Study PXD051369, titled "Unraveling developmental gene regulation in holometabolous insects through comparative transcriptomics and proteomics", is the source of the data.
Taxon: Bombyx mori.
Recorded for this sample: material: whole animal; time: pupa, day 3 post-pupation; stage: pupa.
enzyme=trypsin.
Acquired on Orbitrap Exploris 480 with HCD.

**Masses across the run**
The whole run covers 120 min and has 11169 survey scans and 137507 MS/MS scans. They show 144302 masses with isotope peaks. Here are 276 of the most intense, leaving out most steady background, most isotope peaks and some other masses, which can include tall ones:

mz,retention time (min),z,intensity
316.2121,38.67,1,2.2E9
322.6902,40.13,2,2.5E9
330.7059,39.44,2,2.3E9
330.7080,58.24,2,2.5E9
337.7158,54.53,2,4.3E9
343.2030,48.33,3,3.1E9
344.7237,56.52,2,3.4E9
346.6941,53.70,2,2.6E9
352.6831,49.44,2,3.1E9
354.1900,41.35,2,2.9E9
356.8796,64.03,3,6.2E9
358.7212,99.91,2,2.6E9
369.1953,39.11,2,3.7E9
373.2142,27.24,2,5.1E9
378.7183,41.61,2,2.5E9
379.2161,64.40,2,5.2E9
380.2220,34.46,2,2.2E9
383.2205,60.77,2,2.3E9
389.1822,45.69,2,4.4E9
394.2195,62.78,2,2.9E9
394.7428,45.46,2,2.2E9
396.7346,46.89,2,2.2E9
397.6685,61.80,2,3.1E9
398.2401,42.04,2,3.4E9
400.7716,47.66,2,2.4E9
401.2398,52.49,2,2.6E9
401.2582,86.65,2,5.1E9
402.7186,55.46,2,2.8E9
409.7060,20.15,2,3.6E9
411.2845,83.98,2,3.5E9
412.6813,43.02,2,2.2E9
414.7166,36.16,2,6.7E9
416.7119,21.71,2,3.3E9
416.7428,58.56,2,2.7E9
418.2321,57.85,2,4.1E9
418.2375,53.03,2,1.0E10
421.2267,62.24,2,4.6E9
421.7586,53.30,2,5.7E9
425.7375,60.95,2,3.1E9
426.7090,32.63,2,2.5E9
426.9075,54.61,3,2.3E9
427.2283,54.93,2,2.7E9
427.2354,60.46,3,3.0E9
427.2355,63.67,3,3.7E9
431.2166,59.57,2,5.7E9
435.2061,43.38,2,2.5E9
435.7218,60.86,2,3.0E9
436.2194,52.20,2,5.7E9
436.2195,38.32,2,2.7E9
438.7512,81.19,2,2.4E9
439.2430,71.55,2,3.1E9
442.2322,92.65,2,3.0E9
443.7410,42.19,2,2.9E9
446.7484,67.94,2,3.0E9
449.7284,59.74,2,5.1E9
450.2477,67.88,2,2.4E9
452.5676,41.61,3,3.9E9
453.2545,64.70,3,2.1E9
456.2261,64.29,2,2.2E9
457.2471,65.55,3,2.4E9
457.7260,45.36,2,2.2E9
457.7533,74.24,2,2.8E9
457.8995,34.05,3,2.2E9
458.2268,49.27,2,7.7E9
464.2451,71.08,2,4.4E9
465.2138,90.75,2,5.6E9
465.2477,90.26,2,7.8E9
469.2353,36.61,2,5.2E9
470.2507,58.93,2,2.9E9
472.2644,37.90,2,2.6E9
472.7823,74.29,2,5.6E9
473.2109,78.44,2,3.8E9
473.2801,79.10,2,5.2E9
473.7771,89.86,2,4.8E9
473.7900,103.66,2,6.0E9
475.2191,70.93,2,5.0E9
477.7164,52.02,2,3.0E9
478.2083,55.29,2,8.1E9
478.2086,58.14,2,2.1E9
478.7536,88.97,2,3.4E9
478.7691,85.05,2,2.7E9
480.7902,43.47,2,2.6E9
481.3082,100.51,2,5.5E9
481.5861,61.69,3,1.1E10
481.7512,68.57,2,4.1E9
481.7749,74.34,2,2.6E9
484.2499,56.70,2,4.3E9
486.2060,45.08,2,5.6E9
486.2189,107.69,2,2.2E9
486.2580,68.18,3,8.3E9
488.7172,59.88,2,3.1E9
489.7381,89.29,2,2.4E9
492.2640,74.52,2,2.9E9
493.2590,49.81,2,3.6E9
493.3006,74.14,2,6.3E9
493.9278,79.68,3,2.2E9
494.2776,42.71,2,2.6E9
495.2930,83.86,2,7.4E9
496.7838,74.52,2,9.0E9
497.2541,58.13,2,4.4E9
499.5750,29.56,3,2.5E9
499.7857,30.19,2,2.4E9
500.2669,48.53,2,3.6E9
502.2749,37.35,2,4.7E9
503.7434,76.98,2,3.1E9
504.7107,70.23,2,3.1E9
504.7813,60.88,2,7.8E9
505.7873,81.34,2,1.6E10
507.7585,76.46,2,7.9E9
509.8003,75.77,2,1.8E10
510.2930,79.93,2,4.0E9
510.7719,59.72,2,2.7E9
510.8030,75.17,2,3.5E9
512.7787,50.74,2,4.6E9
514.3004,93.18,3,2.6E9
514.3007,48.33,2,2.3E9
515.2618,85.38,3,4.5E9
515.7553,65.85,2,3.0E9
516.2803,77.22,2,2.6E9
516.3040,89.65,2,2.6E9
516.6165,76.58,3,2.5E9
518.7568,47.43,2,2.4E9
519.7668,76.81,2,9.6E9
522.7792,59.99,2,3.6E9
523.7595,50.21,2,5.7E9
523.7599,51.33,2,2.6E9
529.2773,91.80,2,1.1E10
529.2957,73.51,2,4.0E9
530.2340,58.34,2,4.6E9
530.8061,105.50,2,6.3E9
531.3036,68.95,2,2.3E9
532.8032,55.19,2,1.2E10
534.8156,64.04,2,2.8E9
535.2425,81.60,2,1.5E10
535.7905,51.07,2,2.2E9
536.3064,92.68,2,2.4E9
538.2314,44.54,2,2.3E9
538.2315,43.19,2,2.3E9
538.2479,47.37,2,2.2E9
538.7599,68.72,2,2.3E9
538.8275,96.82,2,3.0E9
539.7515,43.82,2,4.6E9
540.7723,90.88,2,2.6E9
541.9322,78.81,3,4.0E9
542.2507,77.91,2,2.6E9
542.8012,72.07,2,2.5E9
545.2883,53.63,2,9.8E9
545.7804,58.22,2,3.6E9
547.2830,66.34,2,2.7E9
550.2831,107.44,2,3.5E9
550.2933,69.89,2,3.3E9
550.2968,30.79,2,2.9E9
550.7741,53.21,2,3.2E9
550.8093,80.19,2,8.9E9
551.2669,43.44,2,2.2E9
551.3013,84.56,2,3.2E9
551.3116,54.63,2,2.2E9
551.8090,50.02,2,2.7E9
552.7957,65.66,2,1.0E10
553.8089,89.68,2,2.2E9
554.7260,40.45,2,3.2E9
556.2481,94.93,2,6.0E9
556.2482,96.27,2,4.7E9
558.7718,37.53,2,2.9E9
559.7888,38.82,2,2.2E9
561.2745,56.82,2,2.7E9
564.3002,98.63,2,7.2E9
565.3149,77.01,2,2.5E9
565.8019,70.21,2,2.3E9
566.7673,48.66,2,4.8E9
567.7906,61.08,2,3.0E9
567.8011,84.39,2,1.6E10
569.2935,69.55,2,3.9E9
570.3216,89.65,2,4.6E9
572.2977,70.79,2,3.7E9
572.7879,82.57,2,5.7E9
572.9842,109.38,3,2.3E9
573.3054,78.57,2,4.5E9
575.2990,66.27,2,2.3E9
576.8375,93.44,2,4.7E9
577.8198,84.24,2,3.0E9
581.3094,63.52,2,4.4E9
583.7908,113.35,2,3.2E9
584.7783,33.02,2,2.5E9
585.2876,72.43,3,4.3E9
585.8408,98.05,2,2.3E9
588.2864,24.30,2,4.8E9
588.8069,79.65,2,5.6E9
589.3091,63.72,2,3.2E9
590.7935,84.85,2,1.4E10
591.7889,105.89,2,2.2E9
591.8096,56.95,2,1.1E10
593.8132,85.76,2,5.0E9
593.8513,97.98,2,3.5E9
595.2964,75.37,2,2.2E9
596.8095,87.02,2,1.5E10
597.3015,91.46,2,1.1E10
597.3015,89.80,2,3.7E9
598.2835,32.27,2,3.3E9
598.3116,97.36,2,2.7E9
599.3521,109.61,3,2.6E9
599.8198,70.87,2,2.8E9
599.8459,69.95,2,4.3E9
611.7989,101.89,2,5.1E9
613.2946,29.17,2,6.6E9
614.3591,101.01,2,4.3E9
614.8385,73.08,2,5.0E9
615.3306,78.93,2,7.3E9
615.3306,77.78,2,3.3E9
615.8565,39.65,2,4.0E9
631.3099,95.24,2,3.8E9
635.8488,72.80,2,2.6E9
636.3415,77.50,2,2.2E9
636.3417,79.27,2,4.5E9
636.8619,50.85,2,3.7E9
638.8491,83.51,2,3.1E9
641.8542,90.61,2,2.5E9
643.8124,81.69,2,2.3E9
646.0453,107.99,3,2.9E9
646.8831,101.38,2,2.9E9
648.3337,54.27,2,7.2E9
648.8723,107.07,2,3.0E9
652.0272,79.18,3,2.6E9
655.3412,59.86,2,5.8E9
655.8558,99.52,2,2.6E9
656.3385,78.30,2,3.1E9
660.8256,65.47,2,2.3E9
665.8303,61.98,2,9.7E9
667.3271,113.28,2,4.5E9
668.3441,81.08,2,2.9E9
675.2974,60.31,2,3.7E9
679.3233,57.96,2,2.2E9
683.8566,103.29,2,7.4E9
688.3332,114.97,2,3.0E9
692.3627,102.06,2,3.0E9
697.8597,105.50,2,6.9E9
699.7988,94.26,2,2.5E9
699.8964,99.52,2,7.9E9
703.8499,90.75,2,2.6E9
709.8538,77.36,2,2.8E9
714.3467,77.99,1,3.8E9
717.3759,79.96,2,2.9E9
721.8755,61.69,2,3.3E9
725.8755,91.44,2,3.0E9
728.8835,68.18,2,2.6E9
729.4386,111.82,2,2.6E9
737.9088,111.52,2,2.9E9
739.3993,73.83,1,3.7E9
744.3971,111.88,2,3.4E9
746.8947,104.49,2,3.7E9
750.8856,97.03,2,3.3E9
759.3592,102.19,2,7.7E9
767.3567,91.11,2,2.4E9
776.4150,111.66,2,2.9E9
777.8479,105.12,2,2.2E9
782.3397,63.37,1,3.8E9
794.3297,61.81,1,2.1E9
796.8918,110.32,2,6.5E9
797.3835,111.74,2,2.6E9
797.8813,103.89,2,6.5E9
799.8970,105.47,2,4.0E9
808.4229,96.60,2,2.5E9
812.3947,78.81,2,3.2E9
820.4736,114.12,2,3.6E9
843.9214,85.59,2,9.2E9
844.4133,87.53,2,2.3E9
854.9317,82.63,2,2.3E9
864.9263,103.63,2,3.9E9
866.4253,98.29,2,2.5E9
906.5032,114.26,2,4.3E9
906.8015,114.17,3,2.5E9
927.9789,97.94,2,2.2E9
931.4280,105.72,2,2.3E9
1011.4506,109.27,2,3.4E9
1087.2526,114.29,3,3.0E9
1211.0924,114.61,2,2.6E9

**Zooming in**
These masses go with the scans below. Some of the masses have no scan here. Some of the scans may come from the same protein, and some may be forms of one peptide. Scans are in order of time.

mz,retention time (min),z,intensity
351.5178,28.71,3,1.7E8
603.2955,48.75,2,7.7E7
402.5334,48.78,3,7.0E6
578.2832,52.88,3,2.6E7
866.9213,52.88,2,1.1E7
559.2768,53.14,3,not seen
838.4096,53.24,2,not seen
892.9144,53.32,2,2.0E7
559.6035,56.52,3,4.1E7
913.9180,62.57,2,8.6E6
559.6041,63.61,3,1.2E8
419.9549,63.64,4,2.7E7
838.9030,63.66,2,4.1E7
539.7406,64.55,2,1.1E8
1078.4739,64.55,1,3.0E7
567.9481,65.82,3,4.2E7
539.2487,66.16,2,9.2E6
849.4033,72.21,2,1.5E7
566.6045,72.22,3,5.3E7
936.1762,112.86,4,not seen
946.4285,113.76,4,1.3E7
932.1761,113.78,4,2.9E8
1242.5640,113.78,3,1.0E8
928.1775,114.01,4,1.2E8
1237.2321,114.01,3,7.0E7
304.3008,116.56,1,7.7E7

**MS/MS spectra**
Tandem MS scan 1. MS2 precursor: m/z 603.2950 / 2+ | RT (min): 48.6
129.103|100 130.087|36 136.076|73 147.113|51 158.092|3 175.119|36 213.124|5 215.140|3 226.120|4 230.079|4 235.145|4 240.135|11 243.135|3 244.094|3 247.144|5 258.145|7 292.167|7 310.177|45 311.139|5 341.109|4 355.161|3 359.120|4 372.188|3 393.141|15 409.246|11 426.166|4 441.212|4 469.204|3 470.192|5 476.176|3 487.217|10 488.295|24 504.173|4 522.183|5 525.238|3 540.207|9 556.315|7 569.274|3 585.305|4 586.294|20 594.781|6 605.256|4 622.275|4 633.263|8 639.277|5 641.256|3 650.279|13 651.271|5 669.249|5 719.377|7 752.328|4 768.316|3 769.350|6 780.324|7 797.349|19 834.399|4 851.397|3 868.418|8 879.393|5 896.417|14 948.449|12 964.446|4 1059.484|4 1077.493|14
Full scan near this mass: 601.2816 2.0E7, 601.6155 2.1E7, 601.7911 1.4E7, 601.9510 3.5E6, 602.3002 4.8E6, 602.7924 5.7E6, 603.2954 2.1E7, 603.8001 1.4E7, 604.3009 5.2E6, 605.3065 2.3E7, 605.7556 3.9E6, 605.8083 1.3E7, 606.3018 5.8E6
Assignment: KENDYFVYK
Chance of being right: 99%
Runners-up: none
Source protein: Sex-specific storage-protein 2 (SP2, P20613)
Labelled peaks:
129.103	y1-H2O
136.076	immonium Y
147.113	y1
310.177	y2
130.087	y1-NH3
797.349	b6
393.141	internal NDY
1077.493	y8
896.417	b7
650.279	b5
948.449	y7
409.246	y3
240.135	b2-H2O
487.217	b4
540.207	internal NDYF
868.418	a7
292.167	y2-H2O
556.315	y4
780.324	b6-NH3
258.145	b2
719.377	y5
769.350	a6
594.781	precursor-NH3++
247.144	internal FV
522.183	internal ENDY
470.192	b4-NH3
879.393	b7-NH3
311.139	internal YF
426.166	internal DYF
834.399	y6
359.120	internal END
230.079	internal ND
1059.484	b8
341.109	internal END-H2O
372.188	b3
244.094	internal EN
525.238	internal DYFV
469.204	b4-H2O
355.161	b3-NH3

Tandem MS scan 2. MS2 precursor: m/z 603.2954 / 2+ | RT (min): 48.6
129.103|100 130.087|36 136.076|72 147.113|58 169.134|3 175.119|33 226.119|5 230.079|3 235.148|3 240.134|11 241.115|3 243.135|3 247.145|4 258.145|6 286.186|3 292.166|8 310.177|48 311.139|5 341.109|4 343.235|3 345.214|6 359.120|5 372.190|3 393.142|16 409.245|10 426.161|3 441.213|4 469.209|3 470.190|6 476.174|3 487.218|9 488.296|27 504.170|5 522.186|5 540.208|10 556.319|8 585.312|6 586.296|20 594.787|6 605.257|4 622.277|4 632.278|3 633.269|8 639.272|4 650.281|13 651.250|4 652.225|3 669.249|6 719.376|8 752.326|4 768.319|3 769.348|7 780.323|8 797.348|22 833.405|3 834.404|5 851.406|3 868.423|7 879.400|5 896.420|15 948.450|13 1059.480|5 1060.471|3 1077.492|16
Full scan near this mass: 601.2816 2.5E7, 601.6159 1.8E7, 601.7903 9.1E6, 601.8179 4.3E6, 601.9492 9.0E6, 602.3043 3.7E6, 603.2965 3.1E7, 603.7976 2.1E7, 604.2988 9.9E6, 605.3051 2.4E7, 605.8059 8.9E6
Same precursor as scan 1 and at about the same time. The peaks in common include that scan's y1, y2, y3, y4, y5, y6, y7 and y8.
Assignment: KENDYFVYK
Chance of being right: 99%
Runners-up: none
Source protein: Sex-specific storage-protein 2 (SP2, P20613)
Labelled peaks:
129.103	y1-H2O
136.076	immonium Y
147.113	y1
310.177	y2
130.087	y1-NH3
797.348	b6
1077.492	y8
393.142	internal NDY
896.420	b7
948.450	y7
650.281	b5
240.134	b2-H2O
409.245	y3
540.208	internal NDYF
487.218	b4
556.319	y4
780.323	b6-NH3
292.166	y2-H2O
719.376	y5
868.423	a7
470.190	b4-NH3
594.787	precursor-NH3++
258.145	b2
522.186	internal ENDY
359.120	internal END
834.404	y6
311.139	internal YF
1059.480	b8
247.145	internal FV
341.109	internal END-H2O
230.079	internal ND
372.190	b3
469.209	b4-H2O
1060.471	y8-NH3

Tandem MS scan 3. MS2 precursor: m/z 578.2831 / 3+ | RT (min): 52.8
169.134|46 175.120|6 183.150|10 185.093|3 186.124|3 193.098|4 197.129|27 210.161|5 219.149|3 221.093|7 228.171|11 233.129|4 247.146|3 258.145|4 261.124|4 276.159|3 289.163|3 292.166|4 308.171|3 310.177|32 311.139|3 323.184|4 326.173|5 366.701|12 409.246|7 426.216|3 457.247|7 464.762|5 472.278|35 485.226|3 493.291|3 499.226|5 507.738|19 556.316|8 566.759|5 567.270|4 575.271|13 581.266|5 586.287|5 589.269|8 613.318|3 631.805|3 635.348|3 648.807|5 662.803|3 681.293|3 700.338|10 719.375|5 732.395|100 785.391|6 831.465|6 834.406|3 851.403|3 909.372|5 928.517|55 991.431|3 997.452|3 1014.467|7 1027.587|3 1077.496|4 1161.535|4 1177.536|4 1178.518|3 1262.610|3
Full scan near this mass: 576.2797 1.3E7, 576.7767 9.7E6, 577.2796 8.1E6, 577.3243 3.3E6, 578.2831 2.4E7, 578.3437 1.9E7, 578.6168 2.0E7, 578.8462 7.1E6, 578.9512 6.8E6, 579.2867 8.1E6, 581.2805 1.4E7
Relative to scan 2, the neutral mass is about 527.25 Da heavier. Shared peaks include that scan's y2, y3, y4, y5, y6 and y8. Shifted by that mass: that scan's b2 to 785.391 (b6 here), b4 to 1014.467 (b8 here), b5 to 1177.536 (b9 here).
Assignment: YGIHK[+57.0215]ENDYFVYK
Chance of being right: 85%
Runners-up: none
Source protein: Sex-specific storage-protein 2 (SP2, P20613)
Labelled peaks:
310.177	y2
507.738	b8++
700.338	y10++
556.316	y4
589.269	b9++
409.246	y3
1014.467	b8
221.093	b2
785.391	b6
719.375	y5
499.226	b8-NH3++
1077.496	y8
292.166	y2-H2O
193.098	a2
1177.536	b9
308.171	internal GIH
631.805	y9++
1262.610	y9
662.803	b10++
834.406	y6
493.291	internal GIHK[+57.0215]

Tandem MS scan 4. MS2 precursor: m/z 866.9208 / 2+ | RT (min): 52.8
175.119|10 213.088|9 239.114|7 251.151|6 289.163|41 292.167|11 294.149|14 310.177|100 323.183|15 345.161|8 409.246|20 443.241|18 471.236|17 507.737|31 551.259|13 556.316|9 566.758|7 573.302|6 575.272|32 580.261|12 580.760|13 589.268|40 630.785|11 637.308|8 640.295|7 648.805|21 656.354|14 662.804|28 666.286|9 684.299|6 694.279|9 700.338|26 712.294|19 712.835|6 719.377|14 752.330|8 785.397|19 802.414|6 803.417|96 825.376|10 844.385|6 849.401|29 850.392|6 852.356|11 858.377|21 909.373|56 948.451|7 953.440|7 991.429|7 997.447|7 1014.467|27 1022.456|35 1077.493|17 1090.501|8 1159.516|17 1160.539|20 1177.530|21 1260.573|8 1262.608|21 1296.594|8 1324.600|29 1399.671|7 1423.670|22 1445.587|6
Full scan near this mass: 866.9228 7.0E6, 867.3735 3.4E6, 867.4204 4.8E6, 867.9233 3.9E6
Same neutral mass as scan 3, at another charge and at about the same time. Recurring here: that scan's b10++, y2, y3, y4, y5, y8, y9 and y10++.
Assignment: YGIHK[+57.0215]ENDYFVYK
Chance of being right: 90%
Runners-up: none
Source protein: Sex-specific storage-protein 2 (SP2, P20613)
Labelled peaks:
310.177	y2
589.268	b9++
507.737	b8++
1324.600	b10
662.804	b10++
1014.467	b8
700.338	y10++
1423.670	b11
1177.530	b9
1262.608	y9
409.246	y3
785.397	b6
443.241	a4
1077.493	y8
471.236	b4
1159.516	b9-H2O
323.183	internal HK[+57.0215]
656.354	b5
719.377	y5
580.760	b9-NH3++
580.261	b9-H2O++
292.167	y2-H2O
556.316	y4
1399.671	y10
948.451	y7
997.447	b8-NH3
251.151	internal IH

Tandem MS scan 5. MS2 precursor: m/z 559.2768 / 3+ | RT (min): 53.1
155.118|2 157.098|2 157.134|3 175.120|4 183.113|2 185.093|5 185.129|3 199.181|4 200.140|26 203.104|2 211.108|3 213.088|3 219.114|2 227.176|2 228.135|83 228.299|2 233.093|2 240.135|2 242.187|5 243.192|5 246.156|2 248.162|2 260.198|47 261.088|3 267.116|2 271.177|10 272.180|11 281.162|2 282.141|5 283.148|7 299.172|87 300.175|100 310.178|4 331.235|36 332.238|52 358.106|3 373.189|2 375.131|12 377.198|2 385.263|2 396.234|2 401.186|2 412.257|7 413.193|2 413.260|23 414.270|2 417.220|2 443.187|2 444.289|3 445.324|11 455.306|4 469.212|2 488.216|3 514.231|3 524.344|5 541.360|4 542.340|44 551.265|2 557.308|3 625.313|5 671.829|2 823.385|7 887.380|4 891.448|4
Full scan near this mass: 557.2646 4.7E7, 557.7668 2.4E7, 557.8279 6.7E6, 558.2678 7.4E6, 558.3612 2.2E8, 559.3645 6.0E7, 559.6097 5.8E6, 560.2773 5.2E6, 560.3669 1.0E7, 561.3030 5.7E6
Assignment: YGIHKENDYFVYK
Chance of being right: 60%
Runners-up: none
Source protein: Sex-specific storage-protein 2 (SP2, P20613), if the peptide is right
Labelled peaks:
310.178	y2
413.193	b7-NH3++
671.829	y10++

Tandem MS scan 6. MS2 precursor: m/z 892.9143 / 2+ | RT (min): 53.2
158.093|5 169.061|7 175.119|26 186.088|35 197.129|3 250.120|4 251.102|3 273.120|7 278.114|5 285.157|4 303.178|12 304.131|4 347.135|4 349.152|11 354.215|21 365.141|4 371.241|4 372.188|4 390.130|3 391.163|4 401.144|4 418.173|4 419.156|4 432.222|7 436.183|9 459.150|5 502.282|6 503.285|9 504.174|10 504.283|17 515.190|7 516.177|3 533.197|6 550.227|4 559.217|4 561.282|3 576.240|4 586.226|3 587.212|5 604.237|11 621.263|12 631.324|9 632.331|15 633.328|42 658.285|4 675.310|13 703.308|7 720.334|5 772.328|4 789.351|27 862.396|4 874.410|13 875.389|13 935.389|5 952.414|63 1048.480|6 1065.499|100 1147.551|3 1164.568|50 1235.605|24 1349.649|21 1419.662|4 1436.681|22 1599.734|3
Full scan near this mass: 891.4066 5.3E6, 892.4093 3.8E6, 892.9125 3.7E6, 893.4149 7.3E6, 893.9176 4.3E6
Assignment: ANYSNAVLYNNEEQR
Chance of being right: 99%
Runners-up: none
Source protein: Sex-specific storage-protein 2 (SP2, P20613)
Labelled peaks:
1065.499	y8
952.414	y7
1164.568	y9
186.088	b2
789.351	y6
175.119	y1
1235.605	y10
1436.681	y12
1349.649	y11
675.310	y5
621.263	b6
303.178	y2
604.237	b6-NH3
349.152	b3
436.183	b4
169.061	b2-NH3
273.120	internal SNA
432.222	y3
703.308	b7-NH3
1048.480	y8-NH3
533.197	b5-NH3
278.114	internal NY
158.093	a2
720.334	b7
935.389	y7-NH3
418.173	b4-H2O
550.227	b5
658.285	y5-NH3
772.328	y6-NH3
285.157	internal NAV
419.156	b4-NH3
250.120	internal NY-CO
372.188	internal SNAV
1419.662	y12-NH3
1599.734	y13
251.102	internal YS
1147.551	y9-NH3

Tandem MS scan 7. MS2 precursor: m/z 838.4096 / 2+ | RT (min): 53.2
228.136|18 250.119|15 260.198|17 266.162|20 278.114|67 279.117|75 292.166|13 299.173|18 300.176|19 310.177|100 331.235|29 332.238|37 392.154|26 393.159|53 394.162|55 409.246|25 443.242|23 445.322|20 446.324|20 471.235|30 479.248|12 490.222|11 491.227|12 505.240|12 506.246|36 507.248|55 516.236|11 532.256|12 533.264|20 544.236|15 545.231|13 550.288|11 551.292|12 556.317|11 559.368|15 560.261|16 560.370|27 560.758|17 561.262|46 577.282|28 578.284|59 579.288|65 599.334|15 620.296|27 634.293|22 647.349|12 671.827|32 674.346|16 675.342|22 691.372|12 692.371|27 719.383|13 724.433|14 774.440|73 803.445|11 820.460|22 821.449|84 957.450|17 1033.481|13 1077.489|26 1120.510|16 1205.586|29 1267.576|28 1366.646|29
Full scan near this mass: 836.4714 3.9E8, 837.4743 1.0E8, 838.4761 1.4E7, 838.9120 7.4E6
Against scan 4, this peptide measures about 57.02 Da lighter. Shared peaks include scan 4's b4, y2, y3, y4, y5 and y8. Shifted by that mass, divided by the ion's charge: scan 4's b5 to 599.334, b8 to 957.450, b9 to 1120.510, b9++ to 560.758, b10 to 1267.576.
Assignment: YGIHKENDYFVYK
Chance of being right: 99%
Runners-up: none
Source protein: Sex-specific storage-protein 2 (SP2, P20613)
Labelled peaks:
310.177	y2
671.827	y10++
471.235	b4
1366.646	b11
1205.586	y9
1267.576	b10
1077.489	y8
409.246	y3
443.242	a4
634.293	b10++
957.450	b8
560.758	b9++
1120.510	b9
599.334	b5
719.383	y5
292.166	y2-H2O
556.317	y4

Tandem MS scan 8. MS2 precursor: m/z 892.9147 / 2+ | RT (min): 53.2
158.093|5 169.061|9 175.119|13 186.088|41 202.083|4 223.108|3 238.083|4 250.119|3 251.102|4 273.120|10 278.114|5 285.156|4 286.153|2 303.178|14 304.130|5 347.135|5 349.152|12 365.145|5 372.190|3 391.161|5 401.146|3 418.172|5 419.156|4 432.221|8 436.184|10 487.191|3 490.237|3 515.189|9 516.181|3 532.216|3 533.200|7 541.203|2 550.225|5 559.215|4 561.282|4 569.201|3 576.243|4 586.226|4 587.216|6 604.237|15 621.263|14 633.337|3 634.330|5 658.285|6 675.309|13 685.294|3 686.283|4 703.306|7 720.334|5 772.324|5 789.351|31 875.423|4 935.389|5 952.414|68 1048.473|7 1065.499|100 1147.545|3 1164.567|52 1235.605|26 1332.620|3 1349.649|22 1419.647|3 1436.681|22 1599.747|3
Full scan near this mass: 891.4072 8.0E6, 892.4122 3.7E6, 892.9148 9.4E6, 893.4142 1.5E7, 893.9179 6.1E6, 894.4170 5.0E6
Same precursor as scan 6 and at about the same time. The peaks in common include that scan's y6, y7, y8, y9, y10, y11, y12 and y13.
Assignment: ANYSNAVLYNNEEQR
Chance of being right: 99%
Runners-up: none
Source protein: Sex-specific storage-protein 2 (SP2, P20613)
Labelled peaks:
1065.499	y8
952.414	y7
1164.567	y9
186.088	b2
789.351	y6
1235.605	y10
1349.649	y11
1436.681	y12
604.237	b6-NH3
621.263	b6
303.178	y2
675.309	y5
175.119	y1
349.152	b3
436.184	b4
273.120	internal SNA
169.061	b2-NH3
432.221	y3
703.306	b7-NH3
533.200	b5-NH3
1048.473	y8-NH3
658.285	y5-NH3
158.093	a2
720.334	b7
550.225	b5
365.145	internal NYS
772.324	y6-NH3
278.114	internal NY
935.389	y7-NH3
418.172	b4-H2O
347.135	internal NYS-H2O
251.102	internal YS
285.156	internal NAV
202.083	internal SN
419.156	b4-NH3
372.190	internal SNAV
250.119	internal NY-CO
1332.620	y11-NH3
1419.647	y12-NH3
1599.747	y13
1147.545	y9-NH3
532.216	b5-H2O
223.108	internal YS-CO
286.153	y2-NH3

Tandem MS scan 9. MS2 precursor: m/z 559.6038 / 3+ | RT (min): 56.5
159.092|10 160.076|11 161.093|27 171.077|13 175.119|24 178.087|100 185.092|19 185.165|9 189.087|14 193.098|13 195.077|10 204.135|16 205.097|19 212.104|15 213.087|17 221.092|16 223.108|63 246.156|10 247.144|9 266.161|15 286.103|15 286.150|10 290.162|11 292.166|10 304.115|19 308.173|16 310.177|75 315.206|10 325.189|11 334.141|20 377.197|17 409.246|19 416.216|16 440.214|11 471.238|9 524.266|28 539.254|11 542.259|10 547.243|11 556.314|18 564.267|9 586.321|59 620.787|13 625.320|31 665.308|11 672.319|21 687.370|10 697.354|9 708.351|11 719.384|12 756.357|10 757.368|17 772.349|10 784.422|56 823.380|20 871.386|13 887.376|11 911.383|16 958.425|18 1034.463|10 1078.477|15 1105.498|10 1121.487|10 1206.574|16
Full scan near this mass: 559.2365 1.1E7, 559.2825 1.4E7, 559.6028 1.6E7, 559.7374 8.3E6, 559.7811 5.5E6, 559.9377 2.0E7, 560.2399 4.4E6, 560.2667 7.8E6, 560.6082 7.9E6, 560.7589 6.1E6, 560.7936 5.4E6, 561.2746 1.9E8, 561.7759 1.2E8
Compared with scan 7, the neutral mass is about 0.98 Da heavier. Recurring here: that scan's b4, y2, y3, y4 and y5. Moved by the same mass, divided by the ion's charge: scan 7's b8 to 958.425, b9 to 1121.487, y8 to 1078.477, y9 to 1206.574, y10++ to 672.319.
Assignment: YGIHKEN[+0.9840]DYFVYK
Chance of being right: 95%
Runners-up: none
Source protein: Sex-specific storage-protein 2 (SP2, P20613)
Labelled peaks:
310.177	y2
672.319	y10++
409.246	y3
556.314	y4
958.425	b8
757.368	y12++
308.173	internal GIH
221.092	b2
1206.574	y9
1078.477	y8
193.098	a2
719.384	y5
1121.487	b9
292.166	y2-H2O
471.238	b4

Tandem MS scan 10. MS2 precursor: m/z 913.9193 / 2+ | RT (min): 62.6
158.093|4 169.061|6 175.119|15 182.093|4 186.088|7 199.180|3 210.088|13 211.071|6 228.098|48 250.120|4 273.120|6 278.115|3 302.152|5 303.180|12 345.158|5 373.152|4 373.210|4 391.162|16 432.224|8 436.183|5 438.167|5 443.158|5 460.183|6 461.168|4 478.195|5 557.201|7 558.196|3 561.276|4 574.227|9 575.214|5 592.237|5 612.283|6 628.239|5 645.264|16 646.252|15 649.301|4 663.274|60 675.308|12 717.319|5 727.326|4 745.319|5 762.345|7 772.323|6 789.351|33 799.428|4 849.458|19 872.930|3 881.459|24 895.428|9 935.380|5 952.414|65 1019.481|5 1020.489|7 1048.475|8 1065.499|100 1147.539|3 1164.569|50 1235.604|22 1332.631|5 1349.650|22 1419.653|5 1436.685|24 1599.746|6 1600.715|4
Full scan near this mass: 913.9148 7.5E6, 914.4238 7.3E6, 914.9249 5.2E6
Assignment: [+42.0106]-ANYSNAVLYNNEEQR
Chance of being right: 45%
Runners-up: none
Source protein: Sex-specific storage-protein 2 (SP2, P20613), if the peptide is right
Labelled peaks:
1065.499	y8
952.414	y7
663.274	b6
1164.569	y9
228.098	b2
789.351	y6
1436.685	y12
1235.604	y10
1349.650	y11
645.264	b6-H2O
391.162	b3
646.252	b6-NH3
175.119	y1
210.088	b2-H2O
303.180	y2
675.308	y5
574.227	b5-H2O
432.224	y3
1048.475	y8-NH3
762.345	b7
1020.489	b9-H2O
186.088	internal NA
273.120	internal SNA
1599.746	y13
460.183	b4-H2O
211.071	b2-NH3
772.323	y6-NH3
575.214	b5-NH3
592.237	b5
935.380	y7-NH3
436.183	internal YSNA
1332.631	y11-NH3
1419.653	y12-NH3
478.195	b4
745.319	b7-NH3
373.152	b3-H2O
461.168	b4-NH3
158.093	y1-NH3
250.120	internal NY-CO
278.115	internal NY
1147.539	y9-NH3

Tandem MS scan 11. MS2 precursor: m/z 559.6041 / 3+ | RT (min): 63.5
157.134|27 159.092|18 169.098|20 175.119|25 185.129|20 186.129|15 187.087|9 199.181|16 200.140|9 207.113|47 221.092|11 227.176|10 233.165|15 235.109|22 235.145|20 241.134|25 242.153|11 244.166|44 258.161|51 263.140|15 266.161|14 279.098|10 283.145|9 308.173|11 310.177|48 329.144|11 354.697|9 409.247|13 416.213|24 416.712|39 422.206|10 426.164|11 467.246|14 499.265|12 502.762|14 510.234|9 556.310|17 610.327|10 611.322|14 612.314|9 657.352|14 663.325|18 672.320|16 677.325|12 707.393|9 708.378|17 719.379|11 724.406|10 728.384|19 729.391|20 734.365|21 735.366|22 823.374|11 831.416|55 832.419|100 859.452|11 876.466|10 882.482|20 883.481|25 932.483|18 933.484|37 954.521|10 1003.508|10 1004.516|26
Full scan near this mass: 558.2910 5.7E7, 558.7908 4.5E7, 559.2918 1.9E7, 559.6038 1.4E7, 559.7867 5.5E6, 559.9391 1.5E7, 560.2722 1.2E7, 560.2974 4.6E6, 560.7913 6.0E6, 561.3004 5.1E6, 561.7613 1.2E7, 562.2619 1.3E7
Same precursor as scan 9, but 7 min later. Shared peaks include scan 9's b2, y2, y3, y4, y5 and y10++.
Assignment: YGIHKEN[+0.9840]DYFVYK
Chance of being right: 85%
Runners-up: none
Source protein: Sex-specific storage-protein 2 (SP2, P20613)
Labelled peaks:
310.177	y2
728.384	b6
556.310	y4
672.320	y10++
409.247	y3
719.379	y5
221.092	b2
422.206	b7++

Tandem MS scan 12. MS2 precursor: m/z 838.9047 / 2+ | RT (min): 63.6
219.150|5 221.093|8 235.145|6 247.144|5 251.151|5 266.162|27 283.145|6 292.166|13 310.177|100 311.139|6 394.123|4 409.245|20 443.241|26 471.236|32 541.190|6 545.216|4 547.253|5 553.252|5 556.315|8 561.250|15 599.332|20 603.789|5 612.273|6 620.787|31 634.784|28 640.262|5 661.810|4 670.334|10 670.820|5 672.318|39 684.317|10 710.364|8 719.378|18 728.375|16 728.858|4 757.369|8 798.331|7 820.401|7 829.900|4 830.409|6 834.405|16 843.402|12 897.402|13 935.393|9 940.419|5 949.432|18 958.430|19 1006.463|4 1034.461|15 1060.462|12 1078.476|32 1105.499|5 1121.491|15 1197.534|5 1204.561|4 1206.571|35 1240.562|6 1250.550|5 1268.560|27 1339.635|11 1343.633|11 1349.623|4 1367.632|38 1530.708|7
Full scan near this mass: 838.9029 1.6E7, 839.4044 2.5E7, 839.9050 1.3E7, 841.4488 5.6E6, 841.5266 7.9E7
The same neutral mass as scan 11, at another charge and at about the same time. Shared peaks include scan 11's b2, b6, y2, y3, y4, y5 and y10++.
Assignment: YGIHKEN[+0.9840]DYFVYK
Chance of being right: 99%
Runners-up: none
Source protein: Sex-specific storage-protein 2 (SP2, P20613)
Labelled peaks:
310.177	y2
672.318	y10++
1367.632	b11
1206.571	y9
471.236	b4
1078.476	y8
634.784	b10++
266.162	internal HK
1268.560	b10
443.241	a4
599.332	b5
409.245	y3
958.430	b8
949.432	y7
719.378	y5
834.405	y6
728.375	b6
1121.491	b9
561.250	b9++
292.166	y2-H2O
843.402	b7
1060.462	y8-H2O
1343.633	y10
1339.635	a11
684.317	b11++
556.315	y4
221.093	b2
710.364	b6-H2O
757.369	y12++
830.409	precursor-H2O++ 13C
311.139	internal YF
1240.562	a10
283.145	internal YF-CO
541.190	internal N[+0.9840]DYF
251.151	internal IH
1250.550	b10-H2O
247.144	internal FV
940.419	b8-H2O
603.789	y9++
219.150	internal FV-CO
394.123	internal N[+0.9840]DY
829.900	precursor-H2O++
728.858	y11++
1349.623	b11-H2O

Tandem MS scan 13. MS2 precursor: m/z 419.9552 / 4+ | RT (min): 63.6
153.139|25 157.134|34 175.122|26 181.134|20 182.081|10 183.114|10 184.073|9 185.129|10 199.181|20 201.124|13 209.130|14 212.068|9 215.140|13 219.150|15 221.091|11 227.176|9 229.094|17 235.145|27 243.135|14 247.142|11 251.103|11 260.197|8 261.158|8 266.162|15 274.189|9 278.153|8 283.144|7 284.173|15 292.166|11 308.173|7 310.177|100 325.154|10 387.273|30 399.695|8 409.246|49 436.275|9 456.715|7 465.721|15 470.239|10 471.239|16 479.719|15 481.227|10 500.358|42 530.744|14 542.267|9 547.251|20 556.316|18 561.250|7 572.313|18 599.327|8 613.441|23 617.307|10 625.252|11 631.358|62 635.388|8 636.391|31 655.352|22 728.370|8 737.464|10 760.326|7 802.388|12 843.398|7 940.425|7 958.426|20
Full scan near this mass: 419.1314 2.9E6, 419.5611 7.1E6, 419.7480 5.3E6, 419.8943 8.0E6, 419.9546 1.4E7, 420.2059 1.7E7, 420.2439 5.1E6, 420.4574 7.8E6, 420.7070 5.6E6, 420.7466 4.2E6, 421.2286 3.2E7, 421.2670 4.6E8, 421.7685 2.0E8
The same neutral mass as scan 11, in a different charge state and at about the same time. Shared peaks include scan 11's b2, b6, y2, y3 and y4.
Assignment: YGIHKEN[+0.9840]DYFVYK
Chance of being right: 98%
Runners-up: none
Source protein: Sex-specific storage-protein 2 (SP2, P20613)
Labelled peaks:
310.177	y2
409.246	y3
958.426	b8
556.316	y4
471.239	b4
479.719	b8++
530.744	y8-H2O++
221.091	b2
292.166	y2-H2O
599.327	b5
728.370	b6
940.425	b8-H2O
561.250	b9++
308.173	internal GIH
843.398	b7

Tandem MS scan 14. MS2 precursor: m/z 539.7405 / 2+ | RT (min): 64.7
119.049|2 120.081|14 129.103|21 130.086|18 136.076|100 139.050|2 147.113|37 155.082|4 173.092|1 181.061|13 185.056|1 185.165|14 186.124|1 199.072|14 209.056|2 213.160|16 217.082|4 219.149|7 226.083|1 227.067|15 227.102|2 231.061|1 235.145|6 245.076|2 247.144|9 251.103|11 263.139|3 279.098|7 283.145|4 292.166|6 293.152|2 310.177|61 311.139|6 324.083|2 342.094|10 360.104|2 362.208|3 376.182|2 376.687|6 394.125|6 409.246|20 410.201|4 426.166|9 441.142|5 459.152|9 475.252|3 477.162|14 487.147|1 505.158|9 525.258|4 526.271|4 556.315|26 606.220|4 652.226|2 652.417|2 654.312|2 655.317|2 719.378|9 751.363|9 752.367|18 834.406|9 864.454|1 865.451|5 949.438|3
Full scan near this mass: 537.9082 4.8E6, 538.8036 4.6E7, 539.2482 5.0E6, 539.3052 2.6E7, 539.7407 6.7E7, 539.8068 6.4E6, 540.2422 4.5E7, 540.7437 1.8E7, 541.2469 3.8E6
Compared with scan 9, the neutral mass is about 598.32 Da lighter. The peaks in common include that scan's y2, y3, y4 and y5. Shifted by that mass: scan 9's b8 to 360.104 (b3 here).
Assignment: EN[+0.9840]DYFVYK
Chance of being right: 99%
Runners-up: none
Source protein: Sex-specific storage-protein 2 (SP2, P20613)
Labelled peaks:
136.076	immonium Y
310.177	y2
147.113	y1
556.315	y4
129.103	y1-H2O
409.246	y3
130.086	y1-NH3
227.067	b2-H2O
120.081	immonium F
251.103	internal DY-CO
342.094	b3-H2O
426.166	internal DYF
719.378	y5
247.144	internal FV
834.406	y6
505.158	b4-H2O
279.098	internal DY
219.149	internal FV-CO
292.166	y2-H2O
235.145	internal VY-CO
311.139	internal YF
394.125	internal N[+0.9840]DY
217.082	a2
283.145	internal YF-CO
263.139	internal VY
949.438	y7
245.076	b2
293.152	y2-NH3
652.226	b5-H2O
360.104	b3
231.061	internal N[+0.9840]D

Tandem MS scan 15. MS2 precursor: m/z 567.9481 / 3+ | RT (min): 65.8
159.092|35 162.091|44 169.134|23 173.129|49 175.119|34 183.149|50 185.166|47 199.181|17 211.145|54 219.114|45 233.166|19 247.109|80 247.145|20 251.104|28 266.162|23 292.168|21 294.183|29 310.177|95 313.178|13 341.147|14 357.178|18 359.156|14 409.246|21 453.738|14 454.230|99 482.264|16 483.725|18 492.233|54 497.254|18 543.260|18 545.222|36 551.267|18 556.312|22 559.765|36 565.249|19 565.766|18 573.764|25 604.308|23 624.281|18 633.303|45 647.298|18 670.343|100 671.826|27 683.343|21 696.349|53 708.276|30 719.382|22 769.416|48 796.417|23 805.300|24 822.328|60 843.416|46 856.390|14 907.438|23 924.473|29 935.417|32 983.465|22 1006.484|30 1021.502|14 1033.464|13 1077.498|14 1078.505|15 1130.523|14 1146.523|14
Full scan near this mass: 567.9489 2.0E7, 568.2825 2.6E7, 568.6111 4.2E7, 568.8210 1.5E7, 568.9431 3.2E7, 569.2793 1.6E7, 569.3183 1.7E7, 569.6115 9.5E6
Relative to scan 7, the neutral mass is about 26.02 Da heavier. Shared peaks include scan 7's y2, y3, y4, y5, y8 and y10++. Shifted by that mass, divided by the ion's charge: scan 7's b4 to 497.254, b8 to 983.465, b9 to 1146.523, b9++ to 573.764, b10++ to 647.298.
Assignment: [+26.0157]-YGIHKENDYFVYK
Chance of being right: 85%
Runners-up: none
Source protein: Sex-specific storage-protein 2 (SP2, P20613)
Labelled peaks:
310.177	y2
247.109	b2
492.233	b8++
219.114	a2
162.091	a1
671.826	y10++
573.764	b9++
719.382	y5
556.312	y4
983.465	b8
409.246	y3
292.168	y2-H2O
565.249	b9-NH3++
497.254	b4
483.725	b8-NH3++
647.298	b10++
1078.505	y8 13C
1077.498	y8
1146.523	b9
313.178	b5++

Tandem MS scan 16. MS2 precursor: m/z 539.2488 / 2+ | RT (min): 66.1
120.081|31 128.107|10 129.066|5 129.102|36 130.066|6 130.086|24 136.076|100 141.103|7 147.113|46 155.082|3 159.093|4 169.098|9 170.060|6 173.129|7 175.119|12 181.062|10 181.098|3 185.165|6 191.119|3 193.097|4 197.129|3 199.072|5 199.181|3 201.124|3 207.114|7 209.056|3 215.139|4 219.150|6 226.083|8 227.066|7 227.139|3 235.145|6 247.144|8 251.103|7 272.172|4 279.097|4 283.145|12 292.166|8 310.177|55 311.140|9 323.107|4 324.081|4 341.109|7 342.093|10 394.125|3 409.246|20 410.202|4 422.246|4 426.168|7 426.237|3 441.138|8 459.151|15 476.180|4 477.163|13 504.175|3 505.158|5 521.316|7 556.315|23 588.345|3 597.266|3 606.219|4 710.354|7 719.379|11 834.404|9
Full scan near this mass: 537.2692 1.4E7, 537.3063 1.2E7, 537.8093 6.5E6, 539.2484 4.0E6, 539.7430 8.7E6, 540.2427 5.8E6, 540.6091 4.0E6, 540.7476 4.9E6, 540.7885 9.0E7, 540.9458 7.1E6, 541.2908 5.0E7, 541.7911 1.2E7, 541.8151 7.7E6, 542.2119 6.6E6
Relative to scan 14, the neutral mass is about 0.98 Da lighter. Recurring here: that scan's y1, y2, y3, y4, y5 and y6.
Assignment: ENDYFVYK
Chance of being right: 99%
Runners-up: none
Source protein: Sex-specific storage-protein 2 (SP2, P20613)
Labelled peaks:
136.076	immonium Y
310.177	y2
147.113	y1
129.102	y1-H2O
120.081	immonium F
130.086	y1-NH3
556.315	y4
409.246	y3
283.145	internal YF-CO
719.379	y5
342.093	b3-NH3
834.404	y6
311.140	internal YF
226.083	b2-H2O
292.166	y2-H2O
247.144	internal FV
426.168	internal DYF
251.103	internal DY-CO
341.109	b3-H2O
227.066	b2-NH3
219.150	internal FV-CO
505.158	b4-NH3
279.097	internal DY
504.175	b4-H2O

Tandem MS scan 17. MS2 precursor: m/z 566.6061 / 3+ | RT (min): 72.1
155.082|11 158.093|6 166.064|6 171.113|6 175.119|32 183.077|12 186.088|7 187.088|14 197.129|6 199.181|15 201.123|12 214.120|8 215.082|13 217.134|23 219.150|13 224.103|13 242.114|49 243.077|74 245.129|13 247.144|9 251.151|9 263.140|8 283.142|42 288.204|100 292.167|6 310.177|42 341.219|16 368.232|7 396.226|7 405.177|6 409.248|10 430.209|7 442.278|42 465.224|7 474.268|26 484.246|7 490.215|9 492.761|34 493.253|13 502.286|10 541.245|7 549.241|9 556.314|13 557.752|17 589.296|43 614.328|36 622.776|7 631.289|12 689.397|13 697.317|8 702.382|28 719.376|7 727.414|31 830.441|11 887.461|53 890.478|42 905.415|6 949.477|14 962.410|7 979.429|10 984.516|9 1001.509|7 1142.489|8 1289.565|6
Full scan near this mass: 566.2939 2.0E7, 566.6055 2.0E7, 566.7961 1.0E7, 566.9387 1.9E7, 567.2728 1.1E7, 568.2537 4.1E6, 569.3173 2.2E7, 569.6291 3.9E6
Assignment: YGIHKENDYFVYK with a sodium ion in place of a proton (+21.982 Da); the site is not settled
Chance of being right: 40%
Runners-up: none
Source protein: Sex-specific storage-protein 2 (SP2, P20613), if the peptide is right
Labelled peaks:
310.177	y2
556.314	y4
409.248	y3
979.429	b8
490.215	b8++
1142.489	b9
962.410	b8-NH3
719.376	y5
292.167	y2-H2O
1289.565	b10

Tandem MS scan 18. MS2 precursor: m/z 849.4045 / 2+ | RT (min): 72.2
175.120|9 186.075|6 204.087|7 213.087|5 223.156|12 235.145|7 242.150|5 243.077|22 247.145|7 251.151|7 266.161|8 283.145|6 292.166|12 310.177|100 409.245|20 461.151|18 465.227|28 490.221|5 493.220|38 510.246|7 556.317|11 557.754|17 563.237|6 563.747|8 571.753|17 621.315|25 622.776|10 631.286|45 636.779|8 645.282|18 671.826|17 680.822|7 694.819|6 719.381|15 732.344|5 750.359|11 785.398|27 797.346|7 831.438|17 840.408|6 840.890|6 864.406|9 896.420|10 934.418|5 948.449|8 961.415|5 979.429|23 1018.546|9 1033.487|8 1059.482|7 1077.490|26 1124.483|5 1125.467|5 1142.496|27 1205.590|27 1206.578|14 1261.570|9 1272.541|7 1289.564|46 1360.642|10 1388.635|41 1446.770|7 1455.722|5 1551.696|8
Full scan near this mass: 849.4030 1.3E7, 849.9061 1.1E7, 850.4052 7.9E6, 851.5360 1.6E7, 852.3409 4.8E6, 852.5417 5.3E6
Assignment: none found

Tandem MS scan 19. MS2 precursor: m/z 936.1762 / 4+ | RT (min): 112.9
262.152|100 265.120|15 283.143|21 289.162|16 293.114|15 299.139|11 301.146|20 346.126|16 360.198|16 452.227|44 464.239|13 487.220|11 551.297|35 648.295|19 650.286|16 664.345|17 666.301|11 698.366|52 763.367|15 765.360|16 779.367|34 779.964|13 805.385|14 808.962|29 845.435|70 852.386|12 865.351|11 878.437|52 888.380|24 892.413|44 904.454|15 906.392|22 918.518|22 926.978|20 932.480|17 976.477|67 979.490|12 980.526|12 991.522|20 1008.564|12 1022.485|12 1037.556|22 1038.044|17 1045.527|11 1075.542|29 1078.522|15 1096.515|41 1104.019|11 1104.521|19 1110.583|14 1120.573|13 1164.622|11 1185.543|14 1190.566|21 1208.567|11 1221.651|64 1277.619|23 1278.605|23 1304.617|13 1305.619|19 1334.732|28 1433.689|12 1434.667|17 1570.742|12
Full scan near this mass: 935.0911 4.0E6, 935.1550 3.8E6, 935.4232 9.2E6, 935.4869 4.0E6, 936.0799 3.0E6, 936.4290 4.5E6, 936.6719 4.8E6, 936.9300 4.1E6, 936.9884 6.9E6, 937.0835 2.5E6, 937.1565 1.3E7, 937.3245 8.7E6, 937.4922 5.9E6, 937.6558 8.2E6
Assignment: LTYFTEDIGM[+15.9949]NAYYYYFHSHLPFWW[+15.9949]TSEK
Chance of being right: 35%
Runners-up: none
Source protein: Sex-specific storage-protein 2 (SP2, P20613), if the peptide is right
Labelled peaks:
1096.515	y8
648.295	y5-H2O
1104.521	y16++ 13C
360.198	b3-H2O
1185.543	y17++
464.239	y4
1433.689	y11
1022.485	y15++
1570.742	y12
852.386	y6
1104.019	y16++
666.301	y5

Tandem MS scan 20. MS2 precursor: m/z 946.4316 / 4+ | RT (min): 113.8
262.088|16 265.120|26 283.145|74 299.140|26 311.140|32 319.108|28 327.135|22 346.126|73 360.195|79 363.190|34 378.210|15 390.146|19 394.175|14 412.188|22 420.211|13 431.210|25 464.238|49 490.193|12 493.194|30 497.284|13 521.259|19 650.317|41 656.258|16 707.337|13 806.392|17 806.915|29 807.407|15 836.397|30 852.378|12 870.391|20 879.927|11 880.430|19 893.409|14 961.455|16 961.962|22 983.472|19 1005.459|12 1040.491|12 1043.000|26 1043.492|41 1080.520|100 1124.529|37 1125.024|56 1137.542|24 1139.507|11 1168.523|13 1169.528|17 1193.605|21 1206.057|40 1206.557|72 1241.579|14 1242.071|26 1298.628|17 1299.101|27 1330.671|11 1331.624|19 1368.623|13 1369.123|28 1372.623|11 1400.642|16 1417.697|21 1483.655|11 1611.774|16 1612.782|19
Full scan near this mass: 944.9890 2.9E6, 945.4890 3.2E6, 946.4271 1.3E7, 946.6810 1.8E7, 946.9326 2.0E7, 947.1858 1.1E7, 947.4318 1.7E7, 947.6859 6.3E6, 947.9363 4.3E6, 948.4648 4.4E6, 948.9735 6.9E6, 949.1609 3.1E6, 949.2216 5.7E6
Assignment: LTYFTEDIGM[+15.9949]NAYYYYFH[+57.0215]SHLPFWWTSEK
Chance of being right: 75%
Runners-up: none
Source protein: Sex-specific storage-protein 2 (SP2, P20613), if the peptide is right
Labelled peaks:
1080.520	y8
360.195	b3-H2O
283.145	internal YF-CO
346.126	internal TED
1206.557	y17++ 13C
1125.024	y16++ 13C
464.238	y4
1043.492	y15++ 13C
650.317	y5
1206.057	y17++
1124.529	y16++
363.190	y3
311.140	internal YF
493.194	internal FTED
836.397	y6
319.108	internal GM[+15.9949]N
299.140	internal YY-CO
1043.000	y15++
265.120	internal TY
1242.071	y18++ 13C
431.210	internal PFW
961.962	y14++ 13C
412.188	internal TYF
327.135	internal YY
1417.697	y11
1193.605	y9
870.391	b7
390.146	internal GM[+15.9949]NA
1612.782	y12 13C
880.430	y13++ 13C
983.472	b8
806.392	y12++
1169.528	b10-H2O
262.088	internal M[+15.9949]N
1611.774	y12
1400.642	b22++
961.455	y14++
1241.579	y18++
394.175	internal TYF-H2O
1040.491	b9
852.378	b7-H2O
1330.671	y10
1372.623	b12
879.927	y13++

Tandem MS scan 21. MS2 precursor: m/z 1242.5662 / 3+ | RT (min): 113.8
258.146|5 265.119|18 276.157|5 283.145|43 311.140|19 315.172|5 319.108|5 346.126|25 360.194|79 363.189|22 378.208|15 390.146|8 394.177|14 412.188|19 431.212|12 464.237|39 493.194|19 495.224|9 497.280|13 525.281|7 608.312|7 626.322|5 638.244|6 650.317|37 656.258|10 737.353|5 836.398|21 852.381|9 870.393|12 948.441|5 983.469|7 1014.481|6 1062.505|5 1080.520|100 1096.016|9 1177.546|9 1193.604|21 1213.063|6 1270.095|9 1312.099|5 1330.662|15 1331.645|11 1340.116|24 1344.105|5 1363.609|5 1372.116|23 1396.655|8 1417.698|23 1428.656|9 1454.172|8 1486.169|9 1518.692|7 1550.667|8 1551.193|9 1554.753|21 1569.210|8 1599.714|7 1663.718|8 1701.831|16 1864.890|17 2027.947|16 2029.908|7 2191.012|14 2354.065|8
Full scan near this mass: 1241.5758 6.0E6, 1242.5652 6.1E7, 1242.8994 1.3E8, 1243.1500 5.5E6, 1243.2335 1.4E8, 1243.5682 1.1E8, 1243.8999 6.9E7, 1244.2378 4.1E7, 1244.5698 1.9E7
Assignment: LTYFTEDIGM[+15.9949]NAYYYYFHSHLPFWWTSEK
Chance of being right: 99%
Runners-up: none
Source protein: Sex-specific storage-protein 2 (SP2, P20613)
Labelled peaks:
1080.520	y8
360.194	b3-H2O
283.145	internal YF-CO
464.237	y4
650.317	y5
346.126	internal TED
1417.698	y11
1372.116	b22++
363.189	y3
1554.753	y12
836.398	y6
1193.604	y9
311.140	internal YF
493.194	internal FTED
412.188	internal TYF
265.119	internal TY
1864.890	y14
2027.947	y15
1701.831	y13
378.208	b3
1330.662	y10
394.177	internal TYF-H2O
2191.012	y16
870.393	b7
431.212	internal PFW
852.381	b7-H2O
1177.546	y17++
1428.656	y22++
1486.169	y23++
1270.095	y19++
1096.016	y16++
1396.655	y22-CH4SO++
2354.065	y17
390.146	internal GM[+15.9949]NA
1454.172	y23-CH4SO++
983.469	b8
608.312	b5-H2O
1014.481	y15++
1213.063	y18++
258.146	y2-H2O
276.157	y2
1062.505	y8-H2O
1363.609	b22-NH3++
626.322	b5
319.108	internal GM[+15.9949]N
737.353	b6-H2O

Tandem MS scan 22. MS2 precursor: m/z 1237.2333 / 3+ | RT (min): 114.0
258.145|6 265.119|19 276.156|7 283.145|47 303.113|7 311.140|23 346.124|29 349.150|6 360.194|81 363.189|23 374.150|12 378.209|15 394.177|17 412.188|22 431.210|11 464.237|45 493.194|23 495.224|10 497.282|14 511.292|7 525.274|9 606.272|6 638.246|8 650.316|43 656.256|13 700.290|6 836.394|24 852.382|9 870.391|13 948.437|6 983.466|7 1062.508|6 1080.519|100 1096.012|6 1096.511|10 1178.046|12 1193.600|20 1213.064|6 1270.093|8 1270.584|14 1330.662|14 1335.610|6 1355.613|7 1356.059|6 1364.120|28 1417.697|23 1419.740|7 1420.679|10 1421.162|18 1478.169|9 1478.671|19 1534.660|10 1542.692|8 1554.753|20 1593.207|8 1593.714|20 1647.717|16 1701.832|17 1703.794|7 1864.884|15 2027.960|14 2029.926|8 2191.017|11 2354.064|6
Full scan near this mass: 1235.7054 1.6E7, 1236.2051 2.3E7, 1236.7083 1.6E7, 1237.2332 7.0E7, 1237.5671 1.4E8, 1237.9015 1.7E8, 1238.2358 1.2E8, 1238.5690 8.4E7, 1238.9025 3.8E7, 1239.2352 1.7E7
Relative to scan 21, the neutral mass is about 16.00 Da lighter. Shared peaks include scan 21's y13, y14, y15, y16, y16++, y17, y18++ and y19++. Moved by the same mass, divided by the ion's charge: scan 21's b22++ to 1364.120, y23++ to 1478.169.
Assignment: LTYFTEDIGMNAYYYYFHSHLPFWWTSEK
Chance of being right: 99%
Runners-up: none
Source protein: Sex-specific storage-protein 2 (SP2, P20613)
Labelled peaks:
1080.519	y8
360.194	b3-H2O
283.145	internal YF-CO
464.237	y4
650.316	y5
346.124	internal TED
1364.120	b22++
836.394	y6
363.189	y3
311.140	internal YF
1417.697	y11
493.194	internal FTED
412.188	internal TYF
1554.753	y12
1193.600	y9
1593.714	y25++ 13C
1478.671	y23++ 13C
265.119	internal TY
1701.832	y13
394.177	internal TYF-H2O
378.209	b3
1864.884	y14
2027.960	y15
1270.584	y19++ 13C
1330.662	y10
870.391	b7
374.150	internal GMNA
2191.017	y16
431.210	internal PFW
1096.511	y16++ 13C
1478.169	y23++
852.382	b7-H2O
525.274	b4
1593.207	y25++
1270.093	y19++
1542.692	y24++
1355.613	b22-NH3++
983.466	b8
303.113	internal GMN
276.156	y2
1096.012	y16++
2354.064	y17
258.145	y2-H2O
349.150	internal NAY
1335.610	y20++
1213.064	y18++
1062.508	y8-H2O

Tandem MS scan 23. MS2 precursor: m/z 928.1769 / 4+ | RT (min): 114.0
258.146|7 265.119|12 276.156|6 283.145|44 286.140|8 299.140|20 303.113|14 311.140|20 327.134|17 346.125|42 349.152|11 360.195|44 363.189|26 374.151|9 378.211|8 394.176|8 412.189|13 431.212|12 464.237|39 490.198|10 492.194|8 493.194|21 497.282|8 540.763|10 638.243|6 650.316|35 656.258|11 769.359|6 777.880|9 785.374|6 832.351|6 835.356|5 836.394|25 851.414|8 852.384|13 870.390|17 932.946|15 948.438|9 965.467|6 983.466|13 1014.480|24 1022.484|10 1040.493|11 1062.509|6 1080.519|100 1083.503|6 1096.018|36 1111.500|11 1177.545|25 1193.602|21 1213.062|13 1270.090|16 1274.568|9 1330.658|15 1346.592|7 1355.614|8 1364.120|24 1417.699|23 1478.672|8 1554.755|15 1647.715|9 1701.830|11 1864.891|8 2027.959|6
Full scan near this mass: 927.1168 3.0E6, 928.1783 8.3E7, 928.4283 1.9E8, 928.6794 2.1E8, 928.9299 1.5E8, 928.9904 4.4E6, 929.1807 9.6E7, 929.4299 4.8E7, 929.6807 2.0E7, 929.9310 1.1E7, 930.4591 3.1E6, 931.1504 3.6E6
Same neutral mass as scan 22, at another charge and at about the same time. The peaks in common include that scan's y11, y12, y13, y14, y15, y16++, y18++ and y19++.
Assignment: LTYFTEDIGMNAYYYYFHSHLPFWWTSEK
Chance of being right: 99%
Runners-up: none
Source protein: Sex-specific storage-protein 2 (SP2, P20613)
Labelled peaks:
1080.519	y8
283.145	internal YF-CO
360.195	b3-H2O
346.125	internal TED
464.237	y4
1096.018	y16++
650.316	y5
363.189	y3
836.394	y6
1177.545	y17++
1364.120	b22++
1014.480	y15++
1417.699	y11
493.194	internal FTED
1193.602	y9
299.140	internal YY-CO
311.140	internal YF
870.390	b7
327.134	internal YY
1270.090	y19++
1554.755	y12
932.946	y14++
1330.658	y10
303.113	internal GMN
1213.062	y18++
852.384	b7-H2O
983.466	b8
412.189	internal TYF
431.212	internal PFW
265.119	internal TY
1111.500	y26+++
1040.493	b9
1701.830	y13
349.152	internal NAY
1022.484	b9-H2O
490.198	internal YYY
540.763	y8++
374.151	internal GMNA
777.880	y12++
851.414	y13++
286.140	internal DIG
1864.891	y14
1355.614	b22-NH3++
394.176	internal TYF-H2O
258.146	y2-H2O
769.359	y12-NH3++
965.467	b8-H2O
2027.959	y15
276.156	y2
1062.509	y8-H2O

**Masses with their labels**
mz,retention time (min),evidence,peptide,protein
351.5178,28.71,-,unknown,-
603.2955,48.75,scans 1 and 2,KENDYFVYK,SP2
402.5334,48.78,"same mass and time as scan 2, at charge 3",KENDYFVYK,SP2
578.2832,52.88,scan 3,YGIHK[+57.0215]ENDYFVYK,SP2
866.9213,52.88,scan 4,YGIHK[+57.0215]ENDYFVYK,SP2
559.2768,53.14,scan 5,YGIHKENDYFVYK (uncertain),"SP2, if the peptide is right"
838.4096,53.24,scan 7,YGIHKENDYFVYK,SP2
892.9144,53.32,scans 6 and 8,ANYSNAVLYNNEEQR,SP2
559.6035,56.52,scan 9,YGIHKEN[+0.9840]DYFVYK,SP2
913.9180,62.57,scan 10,[+42.0106]-ANYSNAVLYNNEEQR (only a guess),"SP2, if the peptide is right"
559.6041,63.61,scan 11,YGIHKEN[+0.9840]DYFVYK,SP2
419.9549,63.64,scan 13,YGIHKEN[+0.9840]DYFVYK,SP2
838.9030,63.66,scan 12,YGIHKEN[+0.9840]DYFVYK,SP2
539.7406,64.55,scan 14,EN[+0.9840]DYFVYK,SP2
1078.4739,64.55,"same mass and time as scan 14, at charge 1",EN[+0.9840]DYFVYK,SP2
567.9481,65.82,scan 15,[+26.0157]-YGIHKENDYFVYK,SP2
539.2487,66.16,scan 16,ENDYFVYK,SP2
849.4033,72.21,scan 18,unknown,-
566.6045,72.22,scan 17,YGIHKENDYFVYK with a sodium ion in place of a proton (+21.982 Da); the site is not settled (only a guess),"SP2, if the peptide is right"
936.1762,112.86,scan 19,LTYFTEDIGM[+15.9949]NAYYYYFHSHLPFWW[+15.9949]TSEK (only a guess),"SP2, if the peptide is right"
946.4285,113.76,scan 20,LTYFTEDIGM[+15.9949]NAYYYYFH[+57.0215]SHLPFWWTSEK (uncertain),"SP2, if the peptide is right"
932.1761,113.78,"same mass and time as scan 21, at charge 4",LTYFTEDIGM[+15.9949]NAYYYYFHSHLPFWWTSEK,SP2
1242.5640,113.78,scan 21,LTYFTEDIGM[+15.9949]NAYYYYFHSHLPFWWTSEK,SP2
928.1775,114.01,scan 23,LTYFTEDIGMNAYYYYFHSHLPFWWTSEK,SP2
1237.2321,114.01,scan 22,LTYFTEDIGMNAYYYYFHSHLPFWWTSEK,SP2
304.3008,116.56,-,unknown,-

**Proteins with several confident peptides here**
- Scans 1, 2, 3, 4, 6, 7, 8, 9, 11, 12, 13, 14, 15, 16, 21, 22 and 23: 5 peptides of Sex-specific storage-protein 2 (SP2, P20613). These scans cover residues 197-253 of its 704 residues. Scans 5, 10, 17, 19 and 20 may belong here too.